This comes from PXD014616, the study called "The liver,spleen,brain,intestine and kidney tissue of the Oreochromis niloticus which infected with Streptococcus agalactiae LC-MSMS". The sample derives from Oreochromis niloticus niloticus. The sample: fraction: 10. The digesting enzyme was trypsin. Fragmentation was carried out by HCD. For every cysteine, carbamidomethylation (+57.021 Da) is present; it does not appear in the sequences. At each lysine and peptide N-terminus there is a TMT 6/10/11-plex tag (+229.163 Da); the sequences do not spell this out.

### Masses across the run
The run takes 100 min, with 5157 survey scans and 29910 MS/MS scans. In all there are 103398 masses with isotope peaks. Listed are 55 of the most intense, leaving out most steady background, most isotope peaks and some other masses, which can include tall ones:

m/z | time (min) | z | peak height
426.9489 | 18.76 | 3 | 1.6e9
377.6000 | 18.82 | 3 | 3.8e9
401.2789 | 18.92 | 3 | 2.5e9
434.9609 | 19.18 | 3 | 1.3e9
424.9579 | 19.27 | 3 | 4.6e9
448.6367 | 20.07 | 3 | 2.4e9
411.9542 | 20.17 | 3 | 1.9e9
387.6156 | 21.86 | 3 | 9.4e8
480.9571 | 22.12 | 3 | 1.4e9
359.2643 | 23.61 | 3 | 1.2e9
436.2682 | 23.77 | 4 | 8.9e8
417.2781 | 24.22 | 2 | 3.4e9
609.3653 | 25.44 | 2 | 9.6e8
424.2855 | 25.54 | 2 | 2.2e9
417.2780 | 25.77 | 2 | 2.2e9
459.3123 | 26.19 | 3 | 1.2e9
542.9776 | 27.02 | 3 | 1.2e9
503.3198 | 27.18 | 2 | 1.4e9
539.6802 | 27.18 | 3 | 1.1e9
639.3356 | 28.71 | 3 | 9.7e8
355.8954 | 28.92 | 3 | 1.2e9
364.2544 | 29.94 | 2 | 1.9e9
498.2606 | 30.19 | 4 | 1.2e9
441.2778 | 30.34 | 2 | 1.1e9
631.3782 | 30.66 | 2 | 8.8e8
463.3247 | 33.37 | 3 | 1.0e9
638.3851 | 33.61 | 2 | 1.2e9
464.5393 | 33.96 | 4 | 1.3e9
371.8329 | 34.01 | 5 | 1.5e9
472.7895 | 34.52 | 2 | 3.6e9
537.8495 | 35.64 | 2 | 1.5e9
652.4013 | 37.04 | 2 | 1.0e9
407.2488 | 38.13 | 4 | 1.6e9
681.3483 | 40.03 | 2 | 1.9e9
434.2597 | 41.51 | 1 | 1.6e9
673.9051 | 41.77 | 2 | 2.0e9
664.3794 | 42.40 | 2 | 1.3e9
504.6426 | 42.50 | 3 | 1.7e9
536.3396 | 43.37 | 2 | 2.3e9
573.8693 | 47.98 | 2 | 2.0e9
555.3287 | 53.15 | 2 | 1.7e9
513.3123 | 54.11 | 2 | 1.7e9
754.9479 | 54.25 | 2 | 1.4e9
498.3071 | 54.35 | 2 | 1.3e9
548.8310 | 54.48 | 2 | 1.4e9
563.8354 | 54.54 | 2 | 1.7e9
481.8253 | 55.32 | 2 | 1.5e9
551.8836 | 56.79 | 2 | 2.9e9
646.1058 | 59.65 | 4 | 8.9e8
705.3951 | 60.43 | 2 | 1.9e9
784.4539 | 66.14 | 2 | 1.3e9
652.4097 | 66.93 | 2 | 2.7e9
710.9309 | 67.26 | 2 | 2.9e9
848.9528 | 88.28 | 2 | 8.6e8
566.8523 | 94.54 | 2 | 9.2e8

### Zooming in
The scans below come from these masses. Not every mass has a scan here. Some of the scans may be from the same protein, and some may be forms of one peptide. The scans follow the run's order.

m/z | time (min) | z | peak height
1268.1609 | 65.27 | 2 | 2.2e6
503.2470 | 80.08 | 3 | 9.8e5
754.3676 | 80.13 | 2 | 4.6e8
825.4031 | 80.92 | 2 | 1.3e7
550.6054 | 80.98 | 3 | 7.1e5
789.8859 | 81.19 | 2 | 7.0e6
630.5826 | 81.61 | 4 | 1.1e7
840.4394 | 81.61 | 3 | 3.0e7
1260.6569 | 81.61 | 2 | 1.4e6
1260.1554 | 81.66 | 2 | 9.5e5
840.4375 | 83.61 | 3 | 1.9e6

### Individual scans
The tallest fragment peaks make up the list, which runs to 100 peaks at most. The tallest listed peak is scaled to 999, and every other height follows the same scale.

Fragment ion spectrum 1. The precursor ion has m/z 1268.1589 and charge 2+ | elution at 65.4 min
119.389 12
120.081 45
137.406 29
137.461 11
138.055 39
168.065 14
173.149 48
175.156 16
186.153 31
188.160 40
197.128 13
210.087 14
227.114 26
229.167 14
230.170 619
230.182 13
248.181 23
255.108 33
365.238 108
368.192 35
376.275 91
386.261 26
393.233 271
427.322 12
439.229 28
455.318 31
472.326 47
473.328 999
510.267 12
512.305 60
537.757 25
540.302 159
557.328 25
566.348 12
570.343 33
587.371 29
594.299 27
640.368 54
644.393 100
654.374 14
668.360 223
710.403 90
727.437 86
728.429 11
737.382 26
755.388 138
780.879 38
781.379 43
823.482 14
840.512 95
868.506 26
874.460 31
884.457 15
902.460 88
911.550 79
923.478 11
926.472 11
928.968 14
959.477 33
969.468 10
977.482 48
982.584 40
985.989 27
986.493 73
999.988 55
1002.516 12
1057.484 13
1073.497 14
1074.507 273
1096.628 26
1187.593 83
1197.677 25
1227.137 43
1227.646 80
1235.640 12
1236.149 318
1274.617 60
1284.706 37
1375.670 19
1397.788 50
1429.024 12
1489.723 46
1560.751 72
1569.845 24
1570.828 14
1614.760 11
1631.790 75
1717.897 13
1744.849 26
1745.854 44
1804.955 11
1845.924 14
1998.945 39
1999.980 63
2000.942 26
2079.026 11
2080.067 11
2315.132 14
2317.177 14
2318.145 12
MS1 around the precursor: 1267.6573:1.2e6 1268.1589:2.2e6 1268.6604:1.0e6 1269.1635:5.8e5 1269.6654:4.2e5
Proposed sequence: YFQSFGDLSTNAAIM[+15.9949]GNPK
Probability: 90%
From: Hemoglobin subunit epsilon 1 (HBE1, A0A669DNM1) (or a close relative)
Ion assignments:
- immonium F, 120.081
- whole tag, 230.170
- a1, 365.238
- y1, 376.275
- b1, 393.233
- y2-H2O, 455.318
- y2, 473.328
- a2, 512.305
- b2, 540.302
- y3-NH3, 570.343
- y3, 587.371
- a3, 640.368
- y4, 644.393
- b3, 668.360
- b4-H2O, 737.382
- b4, 755.388
- y6-CH4SO, 840.512
- a5, 874.460
- b5-H2O, 884.457
- b5, 902.460
- y7-CH4SO, 911.550
- b6, 959.477
- y8-CH4SO, 982.584
- b7-NH3, 1057.484
- b7, 1074.507
- y9-CH4SO, 1096.628
- b8, 1187.593
- y10-CH4SO, 1197.677
- precursor-CH4SO^2, 1236.149
- b9, 1274.617
- y11-CH4SO, 1284.706
- b10, 1375.670
- y12-CH4SO, 1397.788
- b11, 1489.723
- b12, 1560.751
- y14-CH4SO, 1569.845
- b13-NH3, 1614.760
- b13, 1631.790

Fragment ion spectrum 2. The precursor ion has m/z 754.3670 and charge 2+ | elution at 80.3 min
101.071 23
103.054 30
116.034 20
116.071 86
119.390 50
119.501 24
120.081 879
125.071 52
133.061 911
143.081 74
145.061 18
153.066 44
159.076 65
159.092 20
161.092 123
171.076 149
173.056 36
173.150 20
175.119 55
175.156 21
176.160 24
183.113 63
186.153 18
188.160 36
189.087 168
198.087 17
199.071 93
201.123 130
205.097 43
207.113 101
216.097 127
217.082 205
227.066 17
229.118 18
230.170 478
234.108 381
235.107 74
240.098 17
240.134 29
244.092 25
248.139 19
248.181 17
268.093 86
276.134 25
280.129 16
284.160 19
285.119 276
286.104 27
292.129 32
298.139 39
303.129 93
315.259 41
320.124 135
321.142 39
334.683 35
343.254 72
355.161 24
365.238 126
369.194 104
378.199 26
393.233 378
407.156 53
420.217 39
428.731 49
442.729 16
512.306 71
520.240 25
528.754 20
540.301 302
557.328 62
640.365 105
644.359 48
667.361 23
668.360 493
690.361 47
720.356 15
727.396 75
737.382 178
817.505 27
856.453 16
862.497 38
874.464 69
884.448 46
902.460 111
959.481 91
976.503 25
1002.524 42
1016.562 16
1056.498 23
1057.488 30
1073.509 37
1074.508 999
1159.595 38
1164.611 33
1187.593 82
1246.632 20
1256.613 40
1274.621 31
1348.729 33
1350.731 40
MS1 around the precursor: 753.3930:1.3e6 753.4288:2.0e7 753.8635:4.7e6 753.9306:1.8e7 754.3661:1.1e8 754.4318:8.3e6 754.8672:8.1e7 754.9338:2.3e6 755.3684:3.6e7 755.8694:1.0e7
Relative to scan 1, this peptide measures about 1027.58 Da lighter. Recurring here: that scan's b1, b2, b3, b5, b6, b7, b8 and b9.
Proposed sequence: YFQSFGDLSTN
Probability: 99%
From: Hemoglobin subunit epsilon 1 (HBE1, A0A669DNM1) (or a close relative)
Ion assignments:
- immonium Q, 101.071
- y1-NH3, 116.034
- immonium F, 120.081
- y1, 133.061
- GD-CO internal, 145.061
- ST-CO internal, 161.092
- ST-H2O internal, 171.076
- GD internal, 173.056
- LS-H2O internal, 183.113
- ST internal, 189.087
- LS internal, 201.123
- FG internal, 205.097
- SF-CO internal, 207.113
- y2-H2O, 216.097
- y2-NH3, 217.082
- DL internal, 229.118
- whole tag, 230.170
- y2, 234.108
- SF internal, 235.107
- FQ-CO internal, 248.139
- FQ internal, 276.134
- SFG internal, 292.129
- y3-H2O, 303.129
- FGD internal, 320.124
- y3, 321.142
- a1, 365.238
- b1, 393.233
- SFGD internal, 407.156
- a2, 512.306
- b2, 540.301
- a3, 640.365
- b3, 668.360
- b4-H2O, 737.382
- a5, 874.464
- b5-H2O, 884.448
- b5, 902.460
- b6, 959.481
- b7-H2O, 1056.498
- b7-NH3, 1057.488
- b7, 1074.508
- a8, 1159.595
- b8, 1187.593
- a9, 1246.632
- b9-H2O, 1256.613
- b9, 1274.621

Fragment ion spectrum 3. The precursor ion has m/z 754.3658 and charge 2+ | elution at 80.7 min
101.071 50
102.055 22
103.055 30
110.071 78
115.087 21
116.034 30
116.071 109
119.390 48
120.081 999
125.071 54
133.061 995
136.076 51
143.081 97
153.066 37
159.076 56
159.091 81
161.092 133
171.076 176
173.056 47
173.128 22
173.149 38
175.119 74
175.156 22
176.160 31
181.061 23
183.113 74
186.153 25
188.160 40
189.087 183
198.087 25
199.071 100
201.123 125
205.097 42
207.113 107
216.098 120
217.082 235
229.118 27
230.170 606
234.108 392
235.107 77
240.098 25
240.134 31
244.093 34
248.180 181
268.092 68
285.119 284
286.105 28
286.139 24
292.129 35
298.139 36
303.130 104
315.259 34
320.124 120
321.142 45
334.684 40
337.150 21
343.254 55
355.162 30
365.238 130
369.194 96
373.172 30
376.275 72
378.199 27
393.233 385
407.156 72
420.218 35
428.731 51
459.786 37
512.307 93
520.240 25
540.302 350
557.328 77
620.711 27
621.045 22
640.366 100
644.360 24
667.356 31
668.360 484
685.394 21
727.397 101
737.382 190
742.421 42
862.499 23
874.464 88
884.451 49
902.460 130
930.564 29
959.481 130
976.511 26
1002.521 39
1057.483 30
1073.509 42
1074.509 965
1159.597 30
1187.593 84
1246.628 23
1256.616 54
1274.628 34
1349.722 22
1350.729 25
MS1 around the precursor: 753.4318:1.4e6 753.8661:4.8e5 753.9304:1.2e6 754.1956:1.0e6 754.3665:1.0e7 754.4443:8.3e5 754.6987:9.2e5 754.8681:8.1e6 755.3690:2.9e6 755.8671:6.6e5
Same precursor as scan 2 and at about the same time. Shared peaks include that scan's b5, b6, b7, b8, b9, y1, y2 and y3.
Proposed sequence: YFQSFGDLSTN
Probability: 99%
From: Hemoglobin subunit epsilon 1 (HBE1, A0A669DNM1) (or a close relative)
Ion assignments:
- immonium Q, 101.071
- y1-NH3, 116.034
- immonium F, 120.081
- y1, 133.061
- immonium Y, 136.076
- ST-CO internal, 161.092
- ST-H2O internal, 171.076
- GD internal, 173.056
- LS-CO internal, 173.128
- LS-H2O internal, 183.113
- ST internal, 189.087
- LS internal, 201.123
- FG internal, 205.097
- SF-CO internal, 207.113
- y2-H2O, 216.098
- y2-NH3, 217.082
- DL internal, 229.118
- whole tag, 230.170
- y2, 234.108
- SF internal, 235.107
- GDL internal, 286.139
- SFG internal, 292.129
- y3-H2O, 303.130
- FGD internal, 320.124
- y3, 321.142
- a1, 365.238
- GDLS internal, 373.172
- b1, 393.233
- SFGD internal, 407.156
- a2, 512.307
- b2, 540.302
- a3, 640.366
- b3, 668.360
- b4-H2O, 737.382
- a5, 874.464
- b5-H2O, 884.451
- b5, 902.460
- b6, 959.481
- b7-NH3, 1057.483
- b7, 1074.509
- a8, 1159.597
- b8, 1187.593
- a9, 1246.628
- b9-H2O, 1256.616
- b9, 1274.628

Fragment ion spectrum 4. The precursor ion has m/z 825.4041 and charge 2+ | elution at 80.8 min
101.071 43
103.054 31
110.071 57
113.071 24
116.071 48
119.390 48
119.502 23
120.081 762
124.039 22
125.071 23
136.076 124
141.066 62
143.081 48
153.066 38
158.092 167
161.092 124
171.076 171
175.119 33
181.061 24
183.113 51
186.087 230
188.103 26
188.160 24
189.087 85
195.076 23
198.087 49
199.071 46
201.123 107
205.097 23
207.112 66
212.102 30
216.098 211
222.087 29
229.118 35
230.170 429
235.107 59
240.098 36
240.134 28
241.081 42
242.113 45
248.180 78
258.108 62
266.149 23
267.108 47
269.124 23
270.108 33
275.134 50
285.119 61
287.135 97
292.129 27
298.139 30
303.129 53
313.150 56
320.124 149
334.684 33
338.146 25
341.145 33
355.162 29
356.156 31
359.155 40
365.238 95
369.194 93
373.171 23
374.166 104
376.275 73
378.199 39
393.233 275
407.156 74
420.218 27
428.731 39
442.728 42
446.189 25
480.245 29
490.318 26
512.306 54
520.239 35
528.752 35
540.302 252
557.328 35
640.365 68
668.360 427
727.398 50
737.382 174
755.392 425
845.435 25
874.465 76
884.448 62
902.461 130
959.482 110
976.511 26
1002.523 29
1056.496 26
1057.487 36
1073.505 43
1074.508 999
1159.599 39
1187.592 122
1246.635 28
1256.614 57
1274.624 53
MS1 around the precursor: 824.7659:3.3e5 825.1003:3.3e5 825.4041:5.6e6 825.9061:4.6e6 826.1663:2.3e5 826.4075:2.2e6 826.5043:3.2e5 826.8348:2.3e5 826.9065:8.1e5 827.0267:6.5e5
Relative to scan 2, the neutral mass is about 142.07 Da heavier. Shared peaks include that scan's b1, b2, b3, b5, b6, b7, b8 and b9. Moved by the same mass: scan 2's y1 to 275.134 (y3 here).
Proposed sequence: YFQSFGDLSTNAA
Probability: 99%
From: Hemoglobin subunit epsilon 1 (HBE1, A0A669DNM1) (or a close relative)
Ion assignments:
- immonium Q, 101.071
- immonium F, 120.081
- immonium Y, 136.076
- y2-H2O, 143.081
- NA-CO internal, 158.092
- y2, 161.092
- ST-H2O internal, 171.076
- LS-H2O internal, 183.113
- NA internal, 186.087
- QS-CO internal, 188.103
- ST internal, 189.087
- QS-H2O internal, 198.087
- LS internal, 201.123
- FG internal, 205.097
- SF-CO internal, 207.112
- QS internal, 216.098
- DL internal, 229.118
- whole tag, 230.170
- SF internal, 235.107
- y3-NH3, 258.108
- TNA-H2O internal, 269.124
- y3, 275.134
- STN-H2O internal, 285.119
- TNA internal, 287.135
- SFG internal, 292.129
- STN internal, 303.129
- FGD internal, 320.124
- y4-NH3, 359.155
- a1, 365.238
- GDLS internal, 373.171
- STNA internal, 374.166
- b1, 393.233
- SFGD internal, 407.156
- y5-NH3, 446.189
- a2, 512.306
- b2, 540.302
- a3, 640.365
- b3, 668.360
- a4, 727.398
- b4-H2O, 737.382
- b4, 755.392
- a5, 874.465
- b5-H2O, 884.448
- b5, 902.461
- b6, 959.482
- b7-H2O, 1056.496
- b7-NH3, 1057.487
- b7, 1074.508
- a8, 1159.599
- b8, 1187.592
- a9, 1246.635
- b9-H2O, 1256.614
- b9, 1274.624

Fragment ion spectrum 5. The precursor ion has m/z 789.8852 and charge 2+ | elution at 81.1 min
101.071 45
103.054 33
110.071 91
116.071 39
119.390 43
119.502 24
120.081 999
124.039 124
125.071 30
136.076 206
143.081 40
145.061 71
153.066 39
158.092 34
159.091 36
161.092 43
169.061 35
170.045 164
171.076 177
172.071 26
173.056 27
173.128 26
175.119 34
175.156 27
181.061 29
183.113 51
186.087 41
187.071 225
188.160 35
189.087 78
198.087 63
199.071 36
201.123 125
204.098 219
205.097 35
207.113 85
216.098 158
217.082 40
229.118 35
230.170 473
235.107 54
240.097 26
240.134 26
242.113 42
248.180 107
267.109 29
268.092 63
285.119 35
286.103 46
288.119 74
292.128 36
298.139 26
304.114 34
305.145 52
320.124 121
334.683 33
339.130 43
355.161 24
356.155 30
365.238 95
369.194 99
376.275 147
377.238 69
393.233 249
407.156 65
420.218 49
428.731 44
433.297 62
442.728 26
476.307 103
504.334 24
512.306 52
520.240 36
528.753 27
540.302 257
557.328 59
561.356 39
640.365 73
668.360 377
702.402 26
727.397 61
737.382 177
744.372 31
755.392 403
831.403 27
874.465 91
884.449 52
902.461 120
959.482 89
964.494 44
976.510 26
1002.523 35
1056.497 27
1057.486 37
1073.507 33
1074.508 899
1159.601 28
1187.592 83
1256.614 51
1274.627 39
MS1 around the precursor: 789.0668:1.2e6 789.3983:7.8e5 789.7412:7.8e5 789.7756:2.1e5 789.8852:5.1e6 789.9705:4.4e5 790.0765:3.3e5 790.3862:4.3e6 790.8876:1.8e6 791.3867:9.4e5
Compared with scan 2, the neutral mass is about 71.04 Da heavier. The peaks in common include that scan's b1, b2, b3, b5, b6, b7, b8 and b9. Moved by the same mass: that scan's y1 to 204.098 (y2 here), y2 to 305.145 (y3 here).
Proposed sequence: YFQSFGDLSTNA
Probability: 99%
From: Hemoglobin subunit epsilon 1 (HBE1, A0A669DNM1) (or a close relative)
Ion assignments:
- immonium Q, 101.071
- immonium F, 120.081
- immonium Y, 136.076
- GD-CO internal, 145.061
- ST-CO internal, 161.092
- ST-H2O internal, 171.076
- GD internal, 173.056
- LS-CO internal, 173.128
- LS-H2O internal, 183.113
- y2-H2O, 186.087
- y2-NH3, 187.071
- ST internal, 189.087
- QS-H2O internal, 198.087
- LS internal, 201.123
- y2, 204.098
- FG internal, 205.097
- SF-CO internal, 207.113
- QS internal, 216.098
- DL internal, 229.118
- whole tag, 230.170
- SF internal, 235.107
- y3-NH3, 288.119
- SFG internal, 292.128
- y3, 305.145
- FGD internal, 320.124
- a1, 365.238
- b1, 393.233
- SFGD internal, 407.156
- a2, 512.306
- b2, 540.302
- a3, 640.365
- b3, 668.360
- a4, 727.397
- b4-H2O, 737.382
- b4, 755.392
- a5, 874.465
- b5-H2O, 884.449
- b5, 902.461
- b6, 959.482
- b7-H2O, 1056.497
- b7-NH3, 1057.486
- b7, 1074.508
- a8, 1159.601
- b8, 1187.592
- b9-H2O, 1256.614
- b9, 1274.627

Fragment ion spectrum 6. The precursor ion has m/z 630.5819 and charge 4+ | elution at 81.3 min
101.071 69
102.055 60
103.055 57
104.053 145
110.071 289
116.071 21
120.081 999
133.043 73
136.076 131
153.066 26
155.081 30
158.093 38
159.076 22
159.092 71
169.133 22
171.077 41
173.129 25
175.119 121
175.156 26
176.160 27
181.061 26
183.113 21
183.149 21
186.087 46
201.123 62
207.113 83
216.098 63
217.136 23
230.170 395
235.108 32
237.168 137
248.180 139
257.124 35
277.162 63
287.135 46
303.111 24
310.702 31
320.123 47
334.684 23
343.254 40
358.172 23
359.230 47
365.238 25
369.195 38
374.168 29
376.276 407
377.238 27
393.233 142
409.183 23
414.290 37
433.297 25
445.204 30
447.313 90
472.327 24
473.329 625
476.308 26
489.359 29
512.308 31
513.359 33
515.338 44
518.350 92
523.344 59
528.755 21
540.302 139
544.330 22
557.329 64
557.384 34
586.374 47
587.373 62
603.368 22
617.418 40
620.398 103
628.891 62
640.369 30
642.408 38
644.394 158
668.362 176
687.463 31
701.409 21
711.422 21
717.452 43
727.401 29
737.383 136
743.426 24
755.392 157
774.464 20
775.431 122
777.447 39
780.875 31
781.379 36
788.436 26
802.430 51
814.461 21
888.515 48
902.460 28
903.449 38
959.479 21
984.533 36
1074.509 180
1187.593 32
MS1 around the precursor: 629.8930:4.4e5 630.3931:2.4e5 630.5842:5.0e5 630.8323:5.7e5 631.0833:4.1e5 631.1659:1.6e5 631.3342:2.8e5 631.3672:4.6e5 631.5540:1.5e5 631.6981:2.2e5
Against scan 1, this peptide measures about 16.00 Da lighter. Recurring here: that scan's b5, b6, b7, b8, y1, y2, y3 and y4.
Proposed sequence: YFQSFGDLSTNAAIMGNPK
Probability: 99%
From: Hemoglobin subunit epsilon 1 (HBE1, A0A669DNM1) (or a close relative)
Ion assignments:
- immonium Q, 101.071
- immonium M, 104.053
- immonium F, 120.081
- immonium Y, 136.076
- NA-CO internal, 158.093
- LS-CO internal, 173.129
- LS-H2O internal, 183.113
- NA internal, 186.087
- LS internal, 201.123
- SF-CO internal, 207.113
- QS internal, 216.098
- whole tag, 230.170
- SF internal, 235.108
- y2^2, 237.168
- NAA internal, 257.124
- TNA internal, 287.135
- MGN internal, 303.111
- FGD internal, 320.123
- TNAA internal, 358.172
- a1, 365.238
- STNA internal, 374.168
- y1, 376.276
- b1, 393.233
- y2, 473.329
- a2, 512.308
- b2, 540.302
- y3, 587.373
- a3, 640.369
- y4, 644.394
- b3, 668.362
- a4, 727.401
- b4-H2O, 737.383
- b4, 755.392
- y5, 775.431
- y6, 888.515
- b5, 902.460
- b6, 959.479
- b7, 1074.509
- b8, 1187.593

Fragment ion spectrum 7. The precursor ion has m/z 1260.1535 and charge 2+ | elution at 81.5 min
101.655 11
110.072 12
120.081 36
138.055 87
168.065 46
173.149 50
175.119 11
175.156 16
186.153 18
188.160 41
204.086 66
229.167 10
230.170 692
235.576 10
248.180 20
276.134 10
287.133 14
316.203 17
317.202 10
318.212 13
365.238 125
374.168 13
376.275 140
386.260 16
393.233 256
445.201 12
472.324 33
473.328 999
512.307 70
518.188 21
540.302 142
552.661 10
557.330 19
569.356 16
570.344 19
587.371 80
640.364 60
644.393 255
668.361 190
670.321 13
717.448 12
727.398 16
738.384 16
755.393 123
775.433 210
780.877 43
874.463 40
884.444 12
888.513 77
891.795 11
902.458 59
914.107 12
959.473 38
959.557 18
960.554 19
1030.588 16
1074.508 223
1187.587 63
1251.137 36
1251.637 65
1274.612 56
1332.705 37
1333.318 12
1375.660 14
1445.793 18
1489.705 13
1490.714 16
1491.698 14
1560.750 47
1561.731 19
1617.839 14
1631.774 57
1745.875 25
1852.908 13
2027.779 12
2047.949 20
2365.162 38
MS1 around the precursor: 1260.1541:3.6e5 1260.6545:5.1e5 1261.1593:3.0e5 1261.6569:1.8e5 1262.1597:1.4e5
The same neutral mass as scan 6, at another charge and at about the same time. Shared peaks include scan 6's b7, b8, y1, y2, y3, y4, y5 and y6.
Proposed sequence: YFQSFGDLSTNAAIMGNPK
Probability: 99%
From: Hemoglobin subunit epsilon 1 (HBE1, A0A669DNM1) (or a close relative)
Ion assignments:
- immonium F, 120.081
- whole tag, 230.170
- FQ internal, 276.134
- TNA internal, 287.133
- a1, 365.238
- STNA internal, 374.168
- y1, 376.275
- b1, 393.233
- y2, 473.328
- a2, 512.307
- b2, 540.302
- y3-H2O, 569.356
- y3-NH3, 570.344
- y3, 587.371
- a3, 640.364
- y4, 644.393
- b3, 668.361
- a4, 727.398
- b4, 755.393
- y5, 775.433
- a5, 874.463
- b5-H2O, 884.444
- y6, 888.513
- b5, 902.458
- b6, 959.473
- y7, 959.557
- y7+i, 960.554
- y8, 1030.588
- b7, 1074.508
- b8, 1187.587
- precursor-H2O^2, 1251.137
- precursor-NH3^2, 1251.637
- b9, 1274.612
- y11, 1332.705
- b10, 1375.660
- y12, 1445.793
- b11, 1489.705
- b11+i, 1490.714
- b12, 1560.750
- y14, 1617.839
- b13, 1631.774

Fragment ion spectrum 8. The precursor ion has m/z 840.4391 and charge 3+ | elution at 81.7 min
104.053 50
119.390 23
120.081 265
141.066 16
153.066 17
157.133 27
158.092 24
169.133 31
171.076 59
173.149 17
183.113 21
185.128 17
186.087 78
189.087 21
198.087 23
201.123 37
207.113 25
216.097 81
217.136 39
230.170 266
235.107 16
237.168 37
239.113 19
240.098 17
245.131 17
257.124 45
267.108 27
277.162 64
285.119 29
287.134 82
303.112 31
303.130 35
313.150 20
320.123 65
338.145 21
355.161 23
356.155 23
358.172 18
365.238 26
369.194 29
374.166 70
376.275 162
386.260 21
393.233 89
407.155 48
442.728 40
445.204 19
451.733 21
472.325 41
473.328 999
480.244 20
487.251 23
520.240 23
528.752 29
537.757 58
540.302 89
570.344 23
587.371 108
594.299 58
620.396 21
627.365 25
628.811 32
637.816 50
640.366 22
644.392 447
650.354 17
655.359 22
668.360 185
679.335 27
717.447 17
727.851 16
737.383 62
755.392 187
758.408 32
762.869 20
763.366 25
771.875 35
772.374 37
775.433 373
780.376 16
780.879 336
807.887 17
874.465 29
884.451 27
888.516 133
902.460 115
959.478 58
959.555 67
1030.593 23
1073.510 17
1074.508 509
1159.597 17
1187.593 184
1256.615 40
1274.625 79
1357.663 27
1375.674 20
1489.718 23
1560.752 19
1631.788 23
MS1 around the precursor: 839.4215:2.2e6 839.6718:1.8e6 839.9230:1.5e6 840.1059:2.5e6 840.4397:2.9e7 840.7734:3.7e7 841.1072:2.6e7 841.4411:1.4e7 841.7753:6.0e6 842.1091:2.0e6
The same neutral mass as scan 6, in a different charge state and at about the same time. The peaks in common include that scan's b8, y1, y2, y2^2, y3, y4, y5 and y6.
Proposed sequence: YFQSFGDLSTNAAIMGNPK
Probability: 99%
From: Hemoglobin subunit epsilon 1 (HBE1, A0A669DNM1) (or a close relative)
Ion assignments:
- immonium M, 104.053
- immonium F, 120.081
- AI-CO internal, 157.133
- NA-CO internal, 158.092
- ST-H2O internal, 171.076
- LS-H2O internal, 183.113
- AI internal, 185.128
- NA internal, 186.087
- ST internal, 189.087
- QS-H2O internal, 198.087
- LS internal, 201.123
- SF-CO internal, 207.113
- QS internal, 216.097
- IM-CO internal, 217.136
- whole tag, 230.170
- SF internal, 235.107
- y2^2, 237.168
- IM internal, 245.131
- NAA internal, 257.124
- STN-H2O internal, 285.119
- TNA internal, 287.134
- MGN internal, 303.112
- STN internal, 303.130
- FGD internal, 320.123
- TNAA internal, 358.172
- a1, 365.238
- STNA internal, 374.166
- y1, 376.275
- b1, 393.233
- SFGD internal, 407.155
- y2, 473.328
- b2, 540.302
- y3-NH3, 570.344
- y3, 587.371
- y4-NH3, 627.365
- a3, 640.366
- y4, 644.392
- b3-H2O, 650.354
- b3, 668.360
- b4-H2O, 737.383
- b4, 755.392
- y5-NH3, 758.408
- y5, 775.433
- a5, 874.465
- b5-H2O, 884.451
- y6, 888.516
- b5, 902.460
- b6, 959.478
- y7, 959.555
- y8, 1030.593
- b7, 1074.508
- a8, 1159.597
- b8, 1187.593
- b9-H2O, 1256.615
- b9, 1274.625
- b10-H2O, 1357.663
- b10, 1375.674
- b11, 1489.718
- b12, 1560.752
- b13, 1631.788

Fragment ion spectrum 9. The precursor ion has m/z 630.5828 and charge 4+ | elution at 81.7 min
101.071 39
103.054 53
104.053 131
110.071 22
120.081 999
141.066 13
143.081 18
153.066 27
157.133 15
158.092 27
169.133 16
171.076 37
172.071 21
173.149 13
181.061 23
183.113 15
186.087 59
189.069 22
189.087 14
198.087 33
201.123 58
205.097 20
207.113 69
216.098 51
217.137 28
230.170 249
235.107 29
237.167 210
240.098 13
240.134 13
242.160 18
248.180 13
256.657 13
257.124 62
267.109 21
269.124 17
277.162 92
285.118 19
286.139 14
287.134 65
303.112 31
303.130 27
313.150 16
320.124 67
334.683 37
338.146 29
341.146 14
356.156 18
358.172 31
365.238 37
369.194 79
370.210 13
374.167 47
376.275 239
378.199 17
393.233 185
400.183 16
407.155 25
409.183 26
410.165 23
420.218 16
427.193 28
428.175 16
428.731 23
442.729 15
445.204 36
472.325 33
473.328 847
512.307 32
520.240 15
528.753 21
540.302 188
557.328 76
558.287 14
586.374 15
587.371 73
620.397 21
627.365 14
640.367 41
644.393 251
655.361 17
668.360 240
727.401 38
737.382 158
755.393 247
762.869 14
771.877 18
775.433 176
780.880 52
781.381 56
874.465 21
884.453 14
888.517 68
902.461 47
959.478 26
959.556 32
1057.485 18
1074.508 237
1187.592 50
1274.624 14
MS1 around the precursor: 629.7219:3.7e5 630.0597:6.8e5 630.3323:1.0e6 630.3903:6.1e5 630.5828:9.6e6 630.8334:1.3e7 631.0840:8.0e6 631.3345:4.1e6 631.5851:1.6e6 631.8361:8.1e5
The same precursor as scan 6 and at about the same time. The peaks in common include scan 6's b8, y1, y2, y2^2, y3, y4, y5 and y6.
Proposed sequence: YFQSFGDLSTNAAIMGNPK
Probability: 99%
From: Hemoglobin subunit epsilon 1 (HBE1, A0A669DNM1) (or a close relative)
Ion assignments:
- immonium Q, 101.071
- immonium M, 104.053
- immonium F, 120.081
- AA internal, 143.081
- NA-CO internal, 158.092
- ST-H2O internal, 171.076
- GN internal, 172.071
- LS-H2O internal, 183.113
- NA internal, 186.087
- MG internal, 189.069
- ST internal, 189.087
- QS-H2O internal, 198.087
- LS internal, 201.123
- FG internal, 205.097
- SF-CO internal, 207.113
- QS internal, 216.098
- whole tag, 230.170
- SF internal, 235.107
- y2^2, 237.167
- NAA internal, 257.124
- GNP internal, 269.124
- STN-H2O internal, 285.118
- GDL internal, 286.139
- TNA internal, 287.134
- MGN internal, 303.112
- STN internal, 303.130
- FGD internal, 320.124
- TNAA internal, 358.172
- a1, 365.238
- NAAI internal, 370.210
- STNA internal, 374.167
- y1, 376.275
- b1, 393.233
- SFGD internal, 407.155
- y2, 473.328
- a2, 512.307
- b2, 540.302
- y3, 587.371
- y4-NH3, 627.365
- a3, 640.367
- y4, 644.393
- b3, 668.360
- a4, 727.401
- b4-H2O, 737.382
- b4, 755.393
- y5, 775.433
- a5, 874.465
- b5-H2O, 884.453
- y6, 888.517
- b5, 902.461
- b6, 959.478
- y7, 959.556
- b7-NH3, 1057.485
- b7, 1074.508
- b8, 1187.592
- b9, 1274.624

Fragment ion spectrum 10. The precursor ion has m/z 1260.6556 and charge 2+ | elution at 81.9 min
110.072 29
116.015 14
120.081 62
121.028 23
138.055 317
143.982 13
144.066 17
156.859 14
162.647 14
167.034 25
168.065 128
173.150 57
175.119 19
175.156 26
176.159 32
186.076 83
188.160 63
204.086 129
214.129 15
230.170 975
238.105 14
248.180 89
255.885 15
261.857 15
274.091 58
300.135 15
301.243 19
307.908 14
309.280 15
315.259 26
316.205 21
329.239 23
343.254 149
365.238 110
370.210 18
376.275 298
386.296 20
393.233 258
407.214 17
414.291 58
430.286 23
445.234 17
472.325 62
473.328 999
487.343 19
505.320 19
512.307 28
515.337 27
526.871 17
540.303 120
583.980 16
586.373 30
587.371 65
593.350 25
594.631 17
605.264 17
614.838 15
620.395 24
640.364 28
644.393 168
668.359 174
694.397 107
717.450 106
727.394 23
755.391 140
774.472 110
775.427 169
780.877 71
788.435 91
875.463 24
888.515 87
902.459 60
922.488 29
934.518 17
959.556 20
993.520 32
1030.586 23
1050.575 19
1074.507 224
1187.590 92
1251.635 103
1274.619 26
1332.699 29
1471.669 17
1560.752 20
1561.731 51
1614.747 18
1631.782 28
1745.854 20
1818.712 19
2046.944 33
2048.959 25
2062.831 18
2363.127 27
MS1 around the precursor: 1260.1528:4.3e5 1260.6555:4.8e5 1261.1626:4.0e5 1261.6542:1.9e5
Proposed sequence: YFQSFGDLSTNAAIMGNPK via the M+1 peak
Probability: 99%
From: Hemoglobin subunit epsilon 1 (HBE1, A0A669DNM1) (or a close relative)
Ion assignments:
- immonium F, 120.081
- whole tag, 230.170
- a1, 365.238
- NAAI internal, 370.210
- y1, 376.275
- b1, 393.233
- y2, 473.328
- a2, 512.307
- b2, 540.303
- y3, 587.371
- a3, 640.364
- y4, 644.393
- b3, 668.359
- a4, 727.394
- b4, 755.391
- y5, 775.427
- y6, 888.515
- b5, 902.459
- y7, 959.556
- y8, 1030.586
- b7, 1074.507
- b8, 1187.590
- precursor-NH3^2, 1251.635
- b9, 1274.619
- y11, 1332.699
- b12, 1560.752
- b13-NH3, 1614.747
- b13, 1631.782

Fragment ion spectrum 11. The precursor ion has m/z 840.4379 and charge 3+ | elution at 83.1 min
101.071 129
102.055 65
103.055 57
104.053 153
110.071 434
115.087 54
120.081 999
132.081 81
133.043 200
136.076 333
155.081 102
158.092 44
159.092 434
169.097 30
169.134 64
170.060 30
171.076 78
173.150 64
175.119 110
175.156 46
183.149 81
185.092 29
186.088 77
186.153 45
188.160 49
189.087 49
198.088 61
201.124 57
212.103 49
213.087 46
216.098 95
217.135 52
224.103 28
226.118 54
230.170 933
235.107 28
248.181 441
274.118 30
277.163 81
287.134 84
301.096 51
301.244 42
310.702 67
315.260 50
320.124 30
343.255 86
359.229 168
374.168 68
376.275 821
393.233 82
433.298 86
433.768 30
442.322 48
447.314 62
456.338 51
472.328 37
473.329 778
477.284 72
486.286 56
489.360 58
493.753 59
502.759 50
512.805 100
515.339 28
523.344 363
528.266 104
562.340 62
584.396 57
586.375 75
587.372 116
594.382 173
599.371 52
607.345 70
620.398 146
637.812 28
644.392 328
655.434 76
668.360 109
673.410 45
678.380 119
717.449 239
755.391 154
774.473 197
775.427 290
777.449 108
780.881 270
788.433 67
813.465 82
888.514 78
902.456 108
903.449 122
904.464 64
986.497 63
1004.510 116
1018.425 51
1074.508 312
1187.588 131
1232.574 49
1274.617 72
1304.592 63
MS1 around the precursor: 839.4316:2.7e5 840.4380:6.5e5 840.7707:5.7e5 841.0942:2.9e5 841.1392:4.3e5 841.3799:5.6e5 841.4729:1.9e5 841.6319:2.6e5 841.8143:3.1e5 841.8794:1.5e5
The same neutral mass as scan 7, at another charge, but 2 min later. The peaks in common include that scan's b8, b9, y1, y2, y3, y4, y5 and y6.
Proposed sequence: YFQSFGDLSTNAAIMGNPK
Probability: 99%
From: Hemoglobin subunit epsilon 1 (HBE1, A0A669DNM1) (or a close relative)
Ion assignments:
- immonium Q, 101.071
- immonium M, 104.053
- immonium F, 120.081
- immonium Y, 136.076
- whole tag, 230.170
- TNA internal, 287.134
- FGD internal, 320.124
- STNA internal, 374.168
- y1, 376.275
- b1, 393.233
- y2, 473.329
- y3, 587.372
- y4, 644.392
- b3, 668.360
- b4, 755.391
- y5, 775.427
- y6, 888.514
- b5, 902.456
- b7, 1074.508
- b8, 1187.588
- b9, 1274.617
Likely co-fragmented peptide: LATASDDTCASFFEGPPFK (3+, m/z 840.42): b3 515.339, y2 523.344, b4 586.375, y3 620.398, b5 673.410, y4 717.449, y5 774.473, b6 788.433, b8 1004.510

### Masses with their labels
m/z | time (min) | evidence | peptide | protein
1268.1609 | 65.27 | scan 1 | YFQSFGDLSTNAAIM[+15.9949]GNPK | HBE1 (or a close relative)
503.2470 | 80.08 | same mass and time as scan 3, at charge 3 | YFQSFGDLSTN | HBE1 (or a close relative)
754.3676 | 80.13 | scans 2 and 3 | YFQSFGDLSTN | HBE1 (or a close relative)
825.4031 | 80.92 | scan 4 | YFQSFGDLSTNAA | HBE1 (or a close relative)
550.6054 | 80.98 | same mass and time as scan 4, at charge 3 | YFQSFGDLSTNAA | HBE1 (or a close relative)
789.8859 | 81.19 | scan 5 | YFQSFGDLSTNA | HBE1 (or a close relative)
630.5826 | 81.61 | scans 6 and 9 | YFQSFGDLSTNAAIMGNPK | HBE1 (or a close relative)
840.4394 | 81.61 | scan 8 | YFQSFGDLSTNAAIMGNPK | HBE1 (or a close relative)
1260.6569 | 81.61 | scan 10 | YFQSFGDLSTNAAIMGNPK via the M+1 peak | HBE1 (or a close relative)
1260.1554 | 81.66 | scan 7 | YFQSFGDLSTNAAIMGNPK | HBE1 (or a close relative)
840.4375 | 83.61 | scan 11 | YFQSFGDLSTNAAIMGNPK | HBE1 (or a close relative)

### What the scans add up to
- Scans 1, 2, 3, 4, 5, 6, 7, 8, 9, 10 and 11: 4 peptides of Hemoglobin subunit epsilon 1 (HBE1, A0A669DNM1). These scans cover residues 42-60 of its 148 residues.